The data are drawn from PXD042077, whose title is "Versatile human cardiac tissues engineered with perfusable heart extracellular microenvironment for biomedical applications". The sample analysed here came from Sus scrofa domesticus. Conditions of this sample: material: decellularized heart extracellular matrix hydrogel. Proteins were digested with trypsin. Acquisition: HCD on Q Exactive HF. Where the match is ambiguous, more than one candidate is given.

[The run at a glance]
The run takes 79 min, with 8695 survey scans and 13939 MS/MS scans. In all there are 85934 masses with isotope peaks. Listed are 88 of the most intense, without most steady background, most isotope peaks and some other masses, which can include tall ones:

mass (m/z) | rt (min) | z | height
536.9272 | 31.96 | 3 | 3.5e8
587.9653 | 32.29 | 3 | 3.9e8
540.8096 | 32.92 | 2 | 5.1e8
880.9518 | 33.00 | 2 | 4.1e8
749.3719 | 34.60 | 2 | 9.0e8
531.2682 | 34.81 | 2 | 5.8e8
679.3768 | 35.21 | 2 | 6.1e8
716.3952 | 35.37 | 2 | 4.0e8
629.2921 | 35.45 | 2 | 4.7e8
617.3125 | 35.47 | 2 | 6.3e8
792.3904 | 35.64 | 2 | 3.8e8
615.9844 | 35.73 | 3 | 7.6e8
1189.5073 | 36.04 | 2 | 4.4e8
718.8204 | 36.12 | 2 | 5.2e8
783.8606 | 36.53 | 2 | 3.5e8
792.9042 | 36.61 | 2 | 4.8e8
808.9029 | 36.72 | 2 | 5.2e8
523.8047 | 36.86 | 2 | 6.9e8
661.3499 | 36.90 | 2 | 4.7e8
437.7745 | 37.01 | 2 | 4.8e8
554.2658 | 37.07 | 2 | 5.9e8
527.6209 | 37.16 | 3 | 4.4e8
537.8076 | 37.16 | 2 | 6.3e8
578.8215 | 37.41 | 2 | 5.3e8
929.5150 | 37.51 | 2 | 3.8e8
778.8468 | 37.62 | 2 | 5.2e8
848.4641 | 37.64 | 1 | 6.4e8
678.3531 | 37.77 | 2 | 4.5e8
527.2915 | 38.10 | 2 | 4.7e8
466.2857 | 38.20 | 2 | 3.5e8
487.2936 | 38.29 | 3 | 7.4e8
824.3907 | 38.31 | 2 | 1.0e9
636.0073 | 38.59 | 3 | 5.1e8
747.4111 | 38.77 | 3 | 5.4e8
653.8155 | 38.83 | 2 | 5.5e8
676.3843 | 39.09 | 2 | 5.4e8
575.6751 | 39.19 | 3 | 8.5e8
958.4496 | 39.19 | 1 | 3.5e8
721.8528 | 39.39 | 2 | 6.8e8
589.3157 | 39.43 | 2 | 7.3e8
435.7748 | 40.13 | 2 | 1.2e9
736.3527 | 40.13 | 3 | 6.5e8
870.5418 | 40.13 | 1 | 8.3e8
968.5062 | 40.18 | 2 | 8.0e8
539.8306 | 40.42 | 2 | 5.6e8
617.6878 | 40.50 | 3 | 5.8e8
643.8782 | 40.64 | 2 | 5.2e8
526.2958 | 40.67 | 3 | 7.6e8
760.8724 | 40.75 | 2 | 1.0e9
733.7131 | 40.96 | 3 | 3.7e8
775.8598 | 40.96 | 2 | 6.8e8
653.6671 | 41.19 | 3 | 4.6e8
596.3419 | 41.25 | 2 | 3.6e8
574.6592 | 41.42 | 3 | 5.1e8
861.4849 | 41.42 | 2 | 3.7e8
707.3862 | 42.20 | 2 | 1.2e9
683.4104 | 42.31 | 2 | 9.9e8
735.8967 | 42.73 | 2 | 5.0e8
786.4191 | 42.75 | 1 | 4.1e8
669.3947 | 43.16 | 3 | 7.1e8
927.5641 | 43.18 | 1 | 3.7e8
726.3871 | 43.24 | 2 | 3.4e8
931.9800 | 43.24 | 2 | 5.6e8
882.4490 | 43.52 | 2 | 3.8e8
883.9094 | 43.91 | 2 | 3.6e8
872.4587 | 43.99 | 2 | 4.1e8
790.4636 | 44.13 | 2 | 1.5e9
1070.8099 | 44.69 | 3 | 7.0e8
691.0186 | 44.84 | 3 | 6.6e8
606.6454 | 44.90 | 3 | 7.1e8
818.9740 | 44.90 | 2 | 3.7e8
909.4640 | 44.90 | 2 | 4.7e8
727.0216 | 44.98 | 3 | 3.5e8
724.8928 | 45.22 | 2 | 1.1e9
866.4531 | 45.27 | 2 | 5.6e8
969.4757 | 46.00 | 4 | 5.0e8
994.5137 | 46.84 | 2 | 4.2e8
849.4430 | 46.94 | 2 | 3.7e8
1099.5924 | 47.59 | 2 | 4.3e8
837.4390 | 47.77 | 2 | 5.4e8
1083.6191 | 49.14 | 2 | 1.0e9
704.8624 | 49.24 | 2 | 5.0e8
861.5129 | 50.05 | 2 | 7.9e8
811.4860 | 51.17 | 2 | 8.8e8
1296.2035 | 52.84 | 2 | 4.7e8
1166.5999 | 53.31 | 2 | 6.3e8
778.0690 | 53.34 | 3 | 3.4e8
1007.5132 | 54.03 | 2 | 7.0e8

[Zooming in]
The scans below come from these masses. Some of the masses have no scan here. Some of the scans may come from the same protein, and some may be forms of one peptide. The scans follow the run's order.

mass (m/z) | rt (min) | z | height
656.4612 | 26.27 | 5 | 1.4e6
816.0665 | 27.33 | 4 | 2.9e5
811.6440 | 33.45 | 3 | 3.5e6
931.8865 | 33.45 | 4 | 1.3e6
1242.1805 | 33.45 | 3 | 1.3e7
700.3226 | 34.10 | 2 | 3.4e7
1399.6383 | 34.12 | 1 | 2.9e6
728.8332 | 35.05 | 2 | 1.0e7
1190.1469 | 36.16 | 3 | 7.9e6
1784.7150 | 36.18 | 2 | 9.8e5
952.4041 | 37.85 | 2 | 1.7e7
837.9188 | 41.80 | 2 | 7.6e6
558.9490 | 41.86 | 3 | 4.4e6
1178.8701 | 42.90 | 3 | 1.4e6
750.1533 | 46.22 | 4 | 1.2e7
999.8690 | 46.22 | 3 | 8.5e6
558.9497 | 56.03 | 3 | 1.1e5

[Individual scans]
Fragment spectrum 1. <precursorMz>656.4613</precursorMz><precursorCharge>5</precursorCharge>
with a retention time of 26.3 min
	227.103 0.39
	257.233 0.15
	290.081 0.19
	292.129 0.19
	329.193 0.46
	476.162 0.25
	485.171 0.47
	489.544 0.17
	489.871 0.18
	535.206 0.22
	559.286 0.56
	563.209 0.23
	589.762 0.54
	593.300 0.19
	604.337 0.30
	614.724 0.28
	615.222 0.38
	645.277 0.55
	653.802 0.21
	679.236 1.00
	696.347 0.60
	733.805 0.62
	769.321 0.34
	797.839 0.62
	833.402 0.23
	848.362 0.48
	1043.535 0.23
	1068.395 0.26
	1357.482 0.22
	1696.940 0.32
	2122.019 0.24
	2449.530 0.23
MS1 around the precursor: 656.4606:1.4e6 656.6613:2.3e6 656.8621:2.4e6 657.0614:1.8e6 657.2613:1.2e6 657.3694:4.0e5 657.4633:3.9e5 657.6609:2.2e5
Best match: C[Carbamidomethyl]SC[Carbamidomethyl]HGHTEVC[Carbamidomethyl]EPETGAC[Carbamidomethyl]QGC[Carbamidomethyl]QHHTEGPR
Estimated probability: 0.90
Next best: none found
Source protein: Basement membrane-specific heparan sulfate proteoglycan core protein (A0A481BCW8)
Peaks accounted for: 329.193 = y3 | 559.286 = y5 | 696.347 = y6 | 833.402 = y7 | 589.762 = y10++ | 733.805 = y12++ | 489.544 = y12+++ | 769.321 = y13++ | 797.839 = y14++ | 848.362 = y15++ | 485.171 = b8++ | 1068.395 = b9 | 614.724 = b10++ | 1357.482 = b11 | 679.236 = b11++ | 645.277 = y11-NH3++ | 476.162 = b8-H2O++ | 227.103 = internal EP | 290.081 = internal C[Carbamidomethyl]E | 615.222 = b10++ isotope

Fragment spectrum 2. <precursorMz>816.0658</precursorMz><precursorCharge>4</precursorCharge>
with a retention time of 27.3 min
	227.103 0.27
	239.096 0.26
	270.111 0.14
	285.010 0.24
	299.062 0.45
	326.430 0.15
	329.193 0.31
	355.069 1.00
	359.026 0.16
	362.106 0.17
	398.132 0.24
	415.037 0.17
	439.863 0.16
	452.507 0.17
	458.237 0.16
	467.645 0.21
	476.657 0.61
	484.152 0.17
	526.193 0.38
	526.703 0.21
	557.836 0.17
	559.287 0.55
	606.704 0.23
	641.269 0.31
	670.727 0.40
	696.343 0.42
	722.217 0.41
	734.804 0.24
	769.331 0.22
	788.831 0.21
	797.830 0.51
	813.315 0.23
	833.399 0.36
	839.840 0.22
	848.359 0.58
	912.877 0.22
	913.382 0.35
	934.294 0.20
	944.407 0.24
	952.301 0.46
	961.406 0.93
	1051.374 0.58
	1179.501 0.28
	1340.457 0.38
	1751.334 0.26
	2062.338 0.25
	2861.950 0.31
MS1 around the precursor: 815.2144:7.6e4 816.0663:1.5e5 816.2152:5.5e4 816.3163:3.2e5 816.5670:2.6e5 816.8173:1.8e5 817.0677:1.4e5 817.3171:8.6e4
Best match: C[Pyro-carbamidomethyl]SC[Carbamidomethyl]HGHTEVC[Carbamidomethyl]EPETGAC[Carbamidomethyl]QGC[Carbamidomethyl]QHHTEGPR
Estimated probability: 0.35
Next best: none found
Source protein: Basement membrane-specific heparan sulfate proteoglycan core protein (A0A481BCW8), if the peptide is right
Peaks accounted for: 329.193 = y3 | 458.237 = y4 | 559.287 = y5 | 696.343 = y6 | 833.399 = y7 | 769.331 = y13++ | 797.830 = y14++ | 848.359 = y15++ | 912.877 = y16++ | 961.406 = y17++ | 641.269 = y17+++ | 722.217 = b6 | 952.301 = b8 | 476.657 = b8++ | 1051.374 = b9 | 526.193 = b9++ | 1340.457 = b11 | 670.727 = b11++ | 788.831 = y14-H2O++ | 839.840 = y15-NH3++ | 934.294 = b8-H2O | 467.645 = b8-H2O++ | 227.103 = internal EP | 913.382 = y16++ isotope

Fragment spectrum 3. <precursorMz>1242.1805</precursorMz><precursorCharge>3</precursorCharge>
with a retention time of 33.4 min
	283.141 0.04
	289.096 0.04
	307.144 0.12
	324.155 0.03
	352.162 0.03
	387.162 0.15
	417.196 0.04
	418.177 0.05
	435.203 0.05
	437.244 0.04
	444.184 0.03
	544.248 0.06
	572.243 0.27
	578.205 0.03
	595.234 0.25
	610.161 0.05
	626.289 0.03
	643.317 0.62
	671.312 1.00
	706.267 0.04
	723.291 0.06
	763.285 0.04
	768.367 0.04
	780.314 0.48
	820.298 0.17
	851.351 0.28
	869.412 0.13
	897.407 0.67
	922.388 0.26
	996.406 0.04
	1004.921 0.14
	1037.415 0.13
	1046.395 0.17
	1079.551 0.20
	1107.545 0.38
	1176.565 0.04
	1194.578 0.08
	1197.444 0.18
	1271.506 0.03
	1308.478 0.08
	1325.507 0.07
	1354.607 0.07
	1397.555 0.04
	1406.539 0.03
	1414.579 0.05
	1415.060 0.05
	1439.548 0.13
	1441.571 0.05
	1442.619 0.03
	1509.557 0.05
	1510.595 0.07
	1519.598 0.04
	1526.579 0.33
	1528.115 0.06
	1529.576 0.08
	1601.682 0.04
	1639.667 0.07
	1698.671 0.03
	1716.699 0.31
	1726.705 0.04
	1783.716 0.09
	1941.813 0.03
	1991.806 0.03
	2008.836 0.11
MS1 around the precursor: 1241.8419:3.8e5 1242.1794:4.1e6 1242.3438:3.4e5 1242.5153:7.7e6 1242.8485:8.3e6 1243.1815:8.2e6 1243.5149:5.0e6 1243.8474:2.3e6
Best match: RDDGQVPEPISC[Carbamidomethyl]SC[Carbamidomethyl]DPQGSISNQC[Carbamidomethyl]DAAGQC[Carbamidomethyl]QC[Carbamidomethyl]K
Estimated probability: 0.99
Next best: none found
Source protein: Basement membrane-specific heparan sulfate proteoglycan core protein (A0A481BCW8)
Peaks accounted for: 307.144 = y2 | 435.203 = y3 | 595.234 = y4 | 723.291 = y5 | 780.314 = y6 | 851.351 = y7 | 922.388 = y8 | 1037.415 = y9 | 1197.444 = y10 | 1325.507 = y11 | 1439.548 = y12 | 1526.579 = y13 | 1639.667 = y14 | 1726.705 = y15 | 1783.716 = y16 | 2008.836 = y18 | 1004.921 = y18++ | 387.162 = b3 | 444.184 = b4 | 572.243 = b5 | 671.312 = b6 | 768.367 = b7 | 897.407 = b8 | 1107.545 = b10 | 1194.578 = b11 | 1354.607 = b12 | 1601.682 = b14 | 1716.699 = b15 | 1941.813 = b17 | 418.177 = y3-NH3 | 578.205 = y4-NH3 | 706.267 = y5-NH3 | 763.285 = y6-NH3 | 1308.478 = y11-NH3 | 1509.557 = y13-NH3 | 1991.806 = y18-NH3 | 996.406 = y18-NH3++ | 1176.565 = b11-H2O | 544.248 = a5 | 643.317 = a6 | 869.412 = a8 | 1079.551 = a10 | 283.141 = internal PQG | 289.096 = internal QC[Carbamidomethyl] | 324.155 = internal PEP | 437.244 = internal PEPI

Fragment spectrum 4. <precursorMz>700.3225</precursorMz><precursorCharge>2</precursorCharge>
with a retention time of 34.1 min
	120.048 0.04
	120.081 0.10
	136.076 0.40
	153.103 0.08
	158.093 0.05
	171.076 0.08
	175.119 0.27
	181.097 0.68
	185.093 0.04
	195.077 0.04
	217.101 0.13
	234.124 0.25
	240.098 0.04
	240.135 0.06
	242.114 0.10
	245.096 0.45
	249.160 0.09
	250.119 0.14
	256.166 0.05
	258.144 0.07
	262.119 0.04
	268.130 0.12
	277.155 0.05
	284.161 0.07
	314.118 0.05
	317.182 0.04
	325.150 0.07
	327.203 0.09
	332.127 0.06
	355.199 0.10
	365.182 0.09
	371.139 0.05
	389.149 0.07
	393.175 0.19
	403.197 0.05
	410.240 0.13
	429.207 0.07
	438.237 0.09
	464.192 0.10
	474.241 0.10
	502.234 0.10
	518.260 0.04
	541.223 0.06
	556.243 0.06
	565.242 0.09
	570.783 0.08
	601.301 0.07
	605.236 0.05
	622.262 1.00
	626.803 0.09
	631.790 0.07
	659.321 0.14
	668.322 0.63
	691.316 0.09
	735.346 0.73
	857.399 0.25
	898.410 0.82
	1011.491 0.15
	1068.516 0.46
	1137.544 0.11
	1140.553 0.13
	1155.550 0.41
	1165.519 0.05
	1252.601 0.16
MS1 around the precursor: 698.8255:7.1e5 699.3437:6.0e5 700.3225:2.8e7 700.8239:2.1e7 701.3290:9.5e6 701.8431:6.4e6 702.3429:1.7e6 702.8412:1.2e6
Best match: M[Oxidation]PSGLYLGTC[Carbamidomethyl]ER
Estimated probability: 0.99
Next best: none found
Source protein: Basement membrane-specific heparan sulfate proteoglycan core protein (A0A481BCW8)
Peaks accounted for: 175.119 = y1 | 464.192 = y3 | 565.242 = y4 | 622.262 = y5 | 735.346 = y6 | 898.410 = y7 | 1011.491 = y8 | 1068.516 = y9 | 1155.550 = y10 | 1252.601 = y11 | 626.803 = y11++ | 245.096 = b2 | 332.127 = b3 | 389.149 = b4 | 502.234 = b5 | 158.093 = y1-NH3 | 605.236 = y5-NH3 | 1137.544 = y10-H2O | 181.097 = b2-CH4SO | 268.130 = b3-CH4SO | 314.118 = b3-H2O | 325.150 = b4-CH4SO | 371.139 = b4-H2O | 438.237 = b5-CH4SO | 601.301 = b6-CH4SO | 120.048 = a1 | 217.101 = a2 | 474.241 = a5 | 668.322 = p-CH4SO++ | 691.316 = p-H2O++ | 185.093 = internal PS | 240.135 = internal SGL-H2O | 242.114 = internal PSG | 249.160 = internal LY-CO | 258.144 = internal SGL | 277.155 = internal LY | 355.199 = internal PSGL | 518.260 = internal PSGLY | 136.076 = immonium Y

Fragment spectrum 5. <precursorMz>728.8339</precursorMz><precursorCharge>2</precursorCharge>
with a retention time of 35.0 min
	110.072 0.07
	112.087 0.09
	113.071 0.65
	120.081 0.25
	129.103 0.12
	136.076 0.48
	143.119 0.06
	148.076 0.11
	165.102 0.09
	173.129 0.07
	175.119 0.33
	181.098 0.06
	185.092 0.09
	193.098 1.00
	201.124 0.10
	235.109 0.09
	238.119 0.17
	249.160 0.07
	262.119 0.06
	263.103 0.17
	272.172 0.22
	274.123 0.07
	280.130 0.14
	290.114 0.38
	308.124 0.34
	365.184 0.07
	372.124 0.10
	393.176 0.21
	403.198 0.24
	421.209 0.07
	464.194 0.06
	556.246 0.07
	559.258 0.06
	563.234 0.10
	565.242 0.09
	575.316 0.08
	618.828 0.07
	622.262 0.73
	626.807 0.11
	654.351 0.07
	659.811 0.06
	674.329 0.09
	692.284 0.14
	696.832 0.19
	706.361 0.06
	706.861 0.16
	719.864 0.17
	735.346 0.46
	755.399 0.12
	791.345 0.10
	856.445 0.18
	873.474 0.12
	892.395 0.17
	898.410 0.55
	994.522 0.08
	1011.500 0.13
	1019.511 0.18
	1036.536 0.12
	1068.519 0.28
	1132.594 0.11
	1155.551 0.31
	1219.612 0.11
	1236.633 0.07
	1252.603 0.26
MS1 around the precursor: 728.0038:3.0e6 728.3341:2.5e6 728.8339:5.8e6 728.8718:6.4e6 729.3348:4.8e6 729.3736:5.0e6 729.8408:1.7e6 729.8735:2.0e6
Compared with scan 4, this peptide measures about 57.02 Da heavier. Recurring here: that scan's y5, y6, y7, y8, y9, y10, y11 and y11++. Shifted by that mass: that scan's b5 to 559.258.
Best match: [Carbamidomethyl]-M[Oxidation]PSGLYLGTC[Carbamidomethyl]ER
Estimated probability: 0.90
Next best: none found
Source protein: Basement membrane-specific heparan sulfate proteoglycan core protein (A0A481BCW8)
Peaks accounted for: 175.119 = y1 | 464.194 = y3 | 565.242 = y4 | 622.262 = y5 | 735.346 = y6 | 898.410 = y7 | 1011.500 = y8 | 1068.519 = y9 | 1155.551 = y10 | 1252.603 = y11 | 626.807 = y11++ | 559.258 = b5 | 238.119 = b2-CH4SO | 274.123 = a2 | 696.832 = p-CH4SO++ | 421.209 = internal SGLY | 112.087 = immonium R-NH3 | 136.076 = immonium Y

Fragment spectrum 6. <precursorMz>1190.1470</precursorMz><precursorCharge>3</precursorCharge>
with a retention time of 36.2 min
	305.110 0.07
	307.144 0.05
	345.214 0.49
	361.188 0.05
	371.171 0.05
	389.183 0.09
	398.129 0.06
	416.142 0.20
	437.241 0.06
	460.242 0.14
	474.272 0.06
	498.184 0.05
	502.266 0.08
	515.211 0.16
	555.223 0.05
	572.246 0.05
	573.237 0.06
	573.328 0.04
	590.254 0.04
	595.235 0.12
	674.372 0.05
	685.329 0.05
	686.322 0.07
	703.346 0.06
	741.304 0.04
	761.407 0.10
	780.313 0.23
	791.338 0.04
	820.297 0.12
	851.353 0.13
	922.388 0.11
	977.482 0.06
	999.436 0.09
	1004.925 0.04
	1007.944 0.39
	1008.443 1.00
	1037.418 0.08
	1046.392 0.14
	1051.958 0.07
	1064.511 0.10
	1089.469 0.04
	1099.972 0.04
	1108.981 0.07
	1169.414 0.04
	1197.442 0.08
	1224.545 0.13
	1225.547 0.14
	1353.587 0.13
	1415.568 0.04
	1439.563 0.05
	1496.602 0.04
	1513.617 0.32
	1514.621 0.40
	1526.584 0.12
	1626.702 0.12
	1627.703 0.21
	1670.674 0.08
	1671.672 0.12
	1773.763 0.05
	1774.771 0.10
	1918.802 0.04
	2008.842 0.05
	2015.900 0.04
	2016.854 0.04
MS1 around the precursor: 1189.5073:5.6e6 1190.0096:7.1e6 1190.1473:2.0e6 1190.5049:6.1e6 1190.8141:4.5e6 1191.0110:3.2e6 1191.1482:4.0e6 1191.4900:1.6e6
Against scan 3, the neutral mass is about 156.10 Da lighter. Recurring here: scan 3's y7, y8, y9, y10, y12, y13, y18 and y18++. Moved by the same mass: that scan's b5 to 416.142 (b4 here), b6 to 515.211 (b5 here), b8 to 741.304 (b7 here).
Best match: DDGQVPEPISC[Carbamidomethyl]SC[Carbamidomethyl]DPQGSISNQC[Carbamidomethyl]DAAGQC[Carbamidomethyl]QC[Carbamidomethyl]K
Estimated probability: 0.90
Next best: none found
Source protein: Basement membrane-specific heparan sulfate proteoglycan core protein (A0A481BCW8)
Peaks accounted for: 307.144 = y2 | 595.235 = y4 | 780.313 = y6 | 851.353 = y7 | 922.388 = y8 | 1037.418 = y9 | 1197.442 = y10 | 1439.563 = y12 | 1526.584 = y13 | 2008.842 = y18 | 1004.925 = y18++ | 416.142 = b4 | 515.211 = b5 | 741.304 = b7 | 398.129 = b4-H2O | 498.184 = b5-NH3 | 437.241 = internal PEPI

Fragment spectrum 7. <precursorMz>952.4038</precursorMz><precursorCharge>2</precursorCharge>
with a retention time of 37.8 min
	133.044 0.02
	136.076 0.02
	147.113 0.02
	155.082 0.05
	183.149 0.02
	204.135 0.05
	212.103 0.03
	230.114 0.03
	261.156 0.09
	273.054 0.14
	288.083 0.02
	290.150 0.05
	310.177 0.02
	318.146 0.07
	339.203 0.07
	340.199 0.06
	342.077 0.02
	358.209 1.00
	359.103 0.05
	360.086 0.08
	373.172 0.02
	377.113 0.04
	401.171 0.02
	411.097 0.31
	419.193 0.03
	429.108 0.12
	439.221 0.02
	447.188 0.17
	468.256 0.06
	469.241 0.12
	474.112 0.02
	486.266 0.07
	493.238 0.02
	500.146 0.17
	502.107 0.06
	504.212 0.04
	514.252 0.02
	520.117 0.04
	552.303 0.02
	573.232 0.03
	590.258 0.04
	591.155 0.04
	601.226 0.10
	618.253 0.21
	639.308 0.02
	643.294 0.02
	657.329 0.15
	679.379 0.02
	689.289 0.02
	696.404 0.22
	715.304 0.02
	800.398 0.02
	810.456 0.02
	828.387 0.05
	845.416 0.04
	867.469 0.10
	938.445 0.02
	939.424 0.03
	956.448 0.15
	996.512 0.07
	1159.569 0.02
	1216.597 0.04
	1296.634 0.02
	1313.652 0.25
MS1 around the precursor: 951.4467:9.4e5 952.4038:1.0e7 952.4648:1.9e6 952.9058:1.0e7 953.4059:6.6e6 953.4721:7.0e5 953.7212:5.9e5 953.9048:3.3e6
Best match: C[Pyro-carbamidomethyl]ESC[Carbamidomethyl]APGYEGNPIQPGGK
Estimated probability: 0.75
Next best: none found
Source protein: Basement membrane-specific heparan sulfate proteoglycan core protein (A0A481BCW8), if the peptide is right
Peaks accounted for: 147.113 = y1 | 204.135 = y2 | 261.156 = y3 | 358.209 = y4 | 486.266 = y5 | 696.404 = y7 | 867.469 = y9 | 996.512 = y10 | 1159.569 = y11 | 1216.597 = y12 | 1313.652 = y13 | 657.329 = y13++ | 273.054 = b2 | 360.086 = b3 | 520.117 = b4 | 591.155 = b5 | 340.199 = y4-H2O | 469.241 = y5-NH3 | 679.379 = y7-NH3 | 1296.634 = y13-NH3 | 342.077 = b3-H2O | 502.107 = b4-H2O | 155.082 = internal PG | 212.103 = internal NP | 318.146 = internal PGY | 339.203 = internal PIQ | 359.103 = internal ESC[Carbamidomethyl]-H2O | 377.113 = internal ESC[Carbamidomethyl] | 447.188 = internal PGYE | 504.212 = internal PGYEG | 618.253 = internal PGYEGN | 133.044 = immonium C(cam) | 136.076 = immonium Y

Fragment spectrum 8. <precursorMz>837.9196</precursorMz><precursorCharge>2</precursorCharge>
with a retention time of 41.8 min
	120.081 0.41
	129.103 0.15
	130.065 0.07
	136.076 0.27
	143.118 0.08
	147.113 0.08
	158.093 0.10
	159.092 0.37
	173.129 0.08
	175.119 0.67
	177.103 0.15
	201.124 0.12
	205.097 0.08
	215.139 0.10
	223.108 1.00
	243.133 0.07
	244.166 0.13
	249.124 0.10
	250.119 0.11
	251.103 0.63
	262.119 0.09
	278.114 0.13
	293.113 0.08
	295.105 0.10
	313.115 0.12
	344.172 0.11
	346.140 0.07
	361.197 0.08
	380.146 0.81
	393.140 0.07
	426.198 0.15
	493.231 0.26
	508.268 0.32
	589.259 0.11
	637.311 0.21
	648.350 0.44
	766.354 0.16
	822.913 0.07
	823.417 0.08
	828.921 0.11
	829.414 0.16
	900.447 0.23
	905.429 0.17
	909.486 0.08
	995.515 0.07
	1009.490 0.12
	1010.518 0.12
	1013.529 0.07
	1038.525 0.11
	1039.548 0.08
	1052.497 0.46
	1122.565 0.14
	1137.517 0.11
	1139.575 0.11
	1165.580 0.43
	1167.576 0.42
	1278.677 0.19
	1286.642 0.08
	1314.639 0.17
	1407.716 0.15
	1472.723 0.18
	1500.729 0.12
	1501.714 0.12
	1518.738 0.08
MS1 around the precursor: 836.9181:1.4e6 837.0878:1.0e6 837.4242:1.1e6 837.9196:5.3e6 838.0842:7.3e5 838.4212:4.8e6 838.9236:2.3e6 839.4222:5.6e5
Best match: SYEIIFREEFWR
Estimated probability: 0.99
Next best: none found
Source protein: Basement membrane-specific heparan sulfate proteoglycan core protein (A0A481BCW8)
Peaks accounted for: 175.119 = y1 | 361.197 = y2 | 508.268 = y3 | 637.311 = y4 | 766.354 = y5 | 648.350 = y9++ | 251.103 = b2 | 380.146 = b3 | 493.231 = b4 | 909.486 = b7 | 1038.525 = b8 | 1167.576 = b9 | 1314.639 = b10 | 1500.729 = b11 | 158.093 = y1-NH3 | 344.172 = y2-NH3 | 905.429 = y6-NH3 | 1052.497 = y7-NH3 | 1165.580 = y8-NH3 | 1278.677 = y9-NH3 | 1407.716 = y10-NH3 | 223.108 = a2 | 1139.575 = a9 | 1286.642 = a10 | 1472.723 = a11 | 828.921 = p-H2O++ | 829.414 = p-NH3++ | 215.139 = internal EI-CO | 243.133 = internal EI | 293.113 = internal YE | 120.081 = immonium F | 136.076 = immonium Y | 159.092 = immonium W

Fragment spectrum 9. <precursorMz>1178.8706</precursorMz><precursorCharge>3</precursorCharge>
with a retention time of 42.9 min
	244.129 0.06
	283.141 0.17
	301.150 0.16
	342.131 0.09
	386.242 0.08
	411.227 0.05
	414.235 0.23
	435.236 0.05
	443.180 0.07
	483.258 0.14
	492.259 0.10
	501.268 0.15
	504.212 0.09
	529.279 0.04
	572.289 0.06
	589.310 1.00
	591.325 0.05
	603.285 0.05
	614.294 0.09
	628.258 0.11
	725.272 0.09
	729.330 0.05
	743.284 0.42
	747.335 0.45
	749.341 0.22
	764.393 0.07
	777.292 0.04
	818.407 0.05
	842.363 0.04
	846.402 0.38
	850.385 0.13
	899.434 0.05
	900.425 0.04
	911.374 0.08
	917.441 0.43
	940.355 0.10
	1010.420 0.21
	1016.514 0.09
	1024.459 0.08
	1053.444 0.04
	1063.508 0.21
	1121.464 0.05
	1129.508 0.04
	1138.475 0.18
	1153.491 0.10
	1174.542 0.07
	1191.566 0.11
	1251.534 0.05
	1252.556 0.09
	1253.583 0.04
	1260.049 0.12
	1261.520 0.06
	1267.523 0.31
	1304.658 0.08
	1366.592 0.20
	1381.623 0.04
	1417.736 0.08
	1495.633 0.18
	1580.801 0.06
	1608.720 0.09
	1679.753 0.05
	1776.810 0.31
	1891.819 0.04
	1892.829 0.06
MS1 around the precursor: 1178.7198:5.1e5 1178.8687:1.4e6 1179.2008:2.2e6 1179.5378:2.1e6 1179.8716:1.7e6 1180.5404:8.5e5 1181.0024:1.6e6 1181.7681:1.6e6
Best match: [Carbamidomethyl]-VSGISMDVAVPEDTGQDPALEVEQC[Carbamidomethyl]TC[Carbamidomethyl]PPGYR
Estimated probability: 0.75
Next best: none found
Source protein: Basement membrane-specific heparan sulfate proteoglycan core protein (A0A481BCW8), if the peptide is right
Peaks accounted for: 492.259 = y4 | 589.310 = y5 | 749.341 = y6 | 850.385 = y7 | 1010.420 = y8 | 1138.475 = y9 | 1267.523 = y10 | 1366.592 = y11 | 1495.633 = y12 | 1608.720 = y13 | 1679.753 = y14 | 1776.810 = y15 | 1891.819 = y16 | 1260.049 = y22++ | 244.129 = b2 | 301.150 = b3 | 414.235 = b4 | 501.268 = b5 | 747.335 = b7 | 846.402 = b8 | 917.441 = b9 | 1016.514 = b10 | 572.289 = y5-NH3 | 1121.464 = y9-NH3 | 1251.534 = y22-NH3++ | 283.141 = b3-H2O | 483.258 = b5-H2O | 614.294 = b6-H2O | 729.330 = b7-H2O | 899.434 = b9-H2O | 386.242 = a4 | 818.407 = a8 | 342.131 = internal PED | 411.227 = internal PALE | 443.180 = internal PEDT | 628.258 = internal PEDTGQ | 1892.829 = y16 isotope

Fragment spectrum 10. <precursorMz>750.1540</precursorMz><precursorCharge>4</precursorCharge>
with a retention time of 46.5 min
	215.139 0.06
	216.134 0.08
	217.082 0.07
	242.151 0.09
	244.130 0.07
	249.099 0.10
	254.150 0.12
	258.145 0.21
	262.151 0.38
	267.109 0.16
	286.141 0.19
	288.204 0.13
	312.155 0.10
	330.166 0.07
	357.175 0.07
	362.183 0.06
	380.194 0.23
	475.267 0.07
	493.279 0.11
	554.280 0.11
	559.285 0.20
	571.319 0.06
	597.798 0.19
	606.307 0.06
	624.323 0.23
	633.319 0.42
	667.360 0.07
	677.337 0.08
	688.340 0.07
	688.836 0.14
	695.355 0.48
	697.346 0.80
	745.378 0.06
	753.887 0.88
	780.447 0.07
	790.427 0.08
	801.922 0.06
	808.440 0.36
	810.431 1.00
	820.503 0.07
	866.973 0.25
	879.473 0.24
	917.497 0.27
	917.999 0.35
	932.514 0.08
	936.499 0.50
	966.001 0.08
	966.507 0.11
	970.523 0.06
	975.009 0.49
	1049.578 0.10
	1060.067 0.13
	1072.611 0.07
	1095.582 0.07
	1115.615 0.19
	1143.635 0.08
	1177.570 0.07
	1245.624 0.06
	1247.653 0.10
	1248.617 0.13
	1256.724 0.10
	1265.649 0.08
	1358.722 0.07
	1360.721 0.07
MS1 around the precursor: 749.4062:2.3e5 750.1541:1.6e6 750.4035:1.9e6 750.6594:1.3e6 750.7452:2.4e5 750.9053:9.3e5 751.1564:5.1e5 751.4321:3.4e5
Best match: EHLLMALAGIDTLLIQASYTQRPAESR
Estimated probability: 0.99
Next best: none found
Source protein: Basement membrane-specific heparan sulfate proteoglycan core protein (A0A481BCW8)
Peaks accounted for: 262.151 = y2 | 559.285 = y5 | 554.280 = y9++ | 597.798 = y10++ | 697.346 = y12++ | 753.887 = y13++ | 810.431 = y14++ | 917.497 = y16++ | 975.009 = y17++ | 1060.067 = y19++ | 1095.582 = y20++ | 267.109 = b2 | 380.194 = b3 | 493.279 = b4 | 624.323 = b5 | 695.355 = b6 | 808.440 = b7 | 879.473 = b8 | 936.499 = b9 | 1049.578 = b10 | 1265.649 = b12 | 1177.570 = y10-NH3 | 688.340 = y12-H2O++ | 688.836 = y12-NH3++ | 745.378 = y13-NH3++ | 801.922 = y14-NH3++ | 966.001 = y17-H2O++ | 249.099 = b2-H2O | 362.183 = b3-H2O | 475.267 = b4-H2O | 606.307 = b5-H2O | 790.427 = b7-H2O | 1247.653 = b12-H2O | 1360.721 = b13-H2O | 667.360 = a6 | 780.447 = a7 | 215.139 = internal TL | 217.082 = internal DT | 242.151 = internal IQ | 286.141 = internal GID | 312.155 = internal IDT-H2O | 330.166 = internal IDT | 357.175 = internal AGID | 917.999 = y16++ isotope | 966.507 = y17-H2O++ isotope

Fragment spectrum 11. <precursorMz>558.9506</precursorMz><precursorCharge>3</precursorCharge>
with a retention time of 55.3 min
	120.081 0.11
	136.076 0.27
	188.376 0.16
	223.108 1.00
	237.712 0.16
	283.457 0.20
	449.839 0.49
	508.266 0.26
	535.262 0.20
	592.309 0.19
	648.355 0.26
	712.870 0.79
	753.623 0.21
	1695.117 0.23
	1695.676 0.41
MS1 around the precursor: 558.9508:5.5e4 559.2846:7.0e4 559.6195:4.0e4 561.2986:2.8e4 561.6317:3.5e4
Best match: SYEIIFREEFWR
Estimated probability: 0.90
Next best: none found
Source protein: Basement membrane-specific heparan sulfate proteoglycan core protein (A0A481BCW8)
Peaks accounted for: 508.266 = y3 | 535.262 = y7++ | 648.355 = y9++ | 712.870 = y10++ | 223.108 = a2 | 120.081 = immonium F | 136.076 = immonium Y

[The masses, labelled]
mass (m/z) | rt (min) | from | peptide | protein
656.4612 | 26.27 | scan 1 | C[Carbamidomethyl]SC[Carbamidomethyl]HGHTEVC[Carbamidomethyl]EPETGAC[Carbamidomethyl]QGC[Carbamidomethyl]QHHTEGPR | Basement membrane-specific heparan sulfate proteoglycan core protein (A0A481BCW8)
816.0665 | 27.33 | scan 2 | C[Pyro-carbamidomethyl]SC[Carbamidomethyl]HGHTEVC[Carbamidomethyl]EPETGAC[Carbamidomethyl]QGC[Carbamidomethyl]QHHTEGPR (only a guess) | Basement membrane-specific heparan sulfate proteoglycan core protein (A0A481BCW8), if the peptide is right
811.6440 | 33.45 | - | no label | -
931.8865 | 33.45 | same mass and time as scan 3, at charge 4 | RDDGQVPEPISC[Carbamidomethyl]SC[Carbamidomethyl]DPQGSISNQC[Carbamidomethyl]DAAGQC[Carbamidomethyl]QC[Carbamidomethyl]K | Basement membrane-specific heparan sulfate proteoglycan core protein (A0A481BCW8)
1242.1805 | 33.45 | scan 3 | RDDGQVPEPISC[Carbamidomethyl]SC[Carbamidomethyl]DPQGSISNQC[Carbamidomethyl]DAAGQC[Carbamidomethyl]QC[Carbamidomethyl]K | Basement membrane-specific heparan sulfate proteoglycan core protein (A0A481BCW8)
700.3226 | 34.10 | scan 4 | M[Oxidation]PSGLYLGTC[Carbamidomethyl]ER | Basement membrane-specific heparan sulfate proteoglycan core protein (A0A481BCW8)
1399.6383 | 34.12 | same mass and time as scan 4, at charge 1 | M[Oxidation]PSGLYLGTC[Carbamidomethyl]ER | Basement membrane-specific heparan sulfate proteoglycan core protein (A0A481BCW8)
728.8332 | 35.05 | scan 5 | [Carbamidomethyl]-M[Oxidation]PSGLYLGTC[Carbamidomethyl]ER | Basement membrane-specific heparan sulfate proteoglycan core protein (A0A481BCW8)
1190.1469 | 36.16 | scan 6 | DDGQVPEPISC[Carbamidomethyl]SC[Carbamidomethyl]DPQGSISNQC[Carbamidomethyl]DAAGQC[Carbamidomethyl]QC[Carbamidomethyl]K | Basement membrane-specific heparan sulfate proteoglycan core protein (A0A481BCW8)
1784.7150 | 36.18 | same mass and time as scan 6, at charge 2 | DDGQVPEPISC[Carbamidomethyl]SC[Carbamidomethyl]DPQGSISNQC[Carbamidomethyl]DAAGQC[Carbamidomethyl]QC[Carbamidomethyl]K | Basement membrane-specific heparan sulfate proteoglycan core protein (A0A481BCW8)
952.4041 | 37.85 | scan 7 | C[Pyro-carbamidomethyl]ESC[Carbamidomethyl]APGYEGNPIQPGGK (uncertain) | Basement membrane-specific heparan sulfate proteoglycan core protein (A0A481BCW8), if the peptide is right
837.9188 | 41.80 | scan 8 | SYEIIFREEFWR | Basement membrane-specific heparan sulfate proteoglycan core protein (A0A481BCW8)
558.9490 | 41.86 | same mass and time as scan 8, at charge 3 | SYEIIFREEFWR | Basement membrane-specific heparan sulfate proteoglycan core protein (A0A481BCW8)
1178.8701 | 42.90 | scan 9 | [Carbamidomethyl]-VSGISMDVAVPEDTGQDPALEVEQC[Carbamidomethyl]TC[Carbamidomethyl]PPGYR (uncertain) | Basement membrane-specific heparan sulfate proteoglycan core protein (A0A481BCW8), if the peptide is right
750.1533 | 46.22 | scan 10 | EHLLMALAGIDTLLIQASYTQRPAESR | Basement membrane-specific heparan sulfate proteoglycan core protein (A0A481BCW8)
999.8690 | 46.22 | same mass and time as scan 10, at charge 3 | EHLLMALAGIDTLLIQASYTQRPAESR | Basement membrane-specific heparan sulfate proteoglycan core protein (A0A481BCW8)
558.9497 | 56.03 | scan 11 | SYEIIFREEFWR | Basement membrane-specific heparan sulfate proteoglycan core protein (A0A481BCW8)

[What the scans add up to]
- Scans 1, 3, 4, 5, 6, 8, 10 and 11: 6 peptides of Basement membrane-specific heparan sulfate proteoglycan core protein (A0A481BCW8). These scans cover residues 1078-1104, 1150-1189, 1268-1300 and 1462-1473 of its 4403 residues. Scans 2, 7 and 9 may belong here too.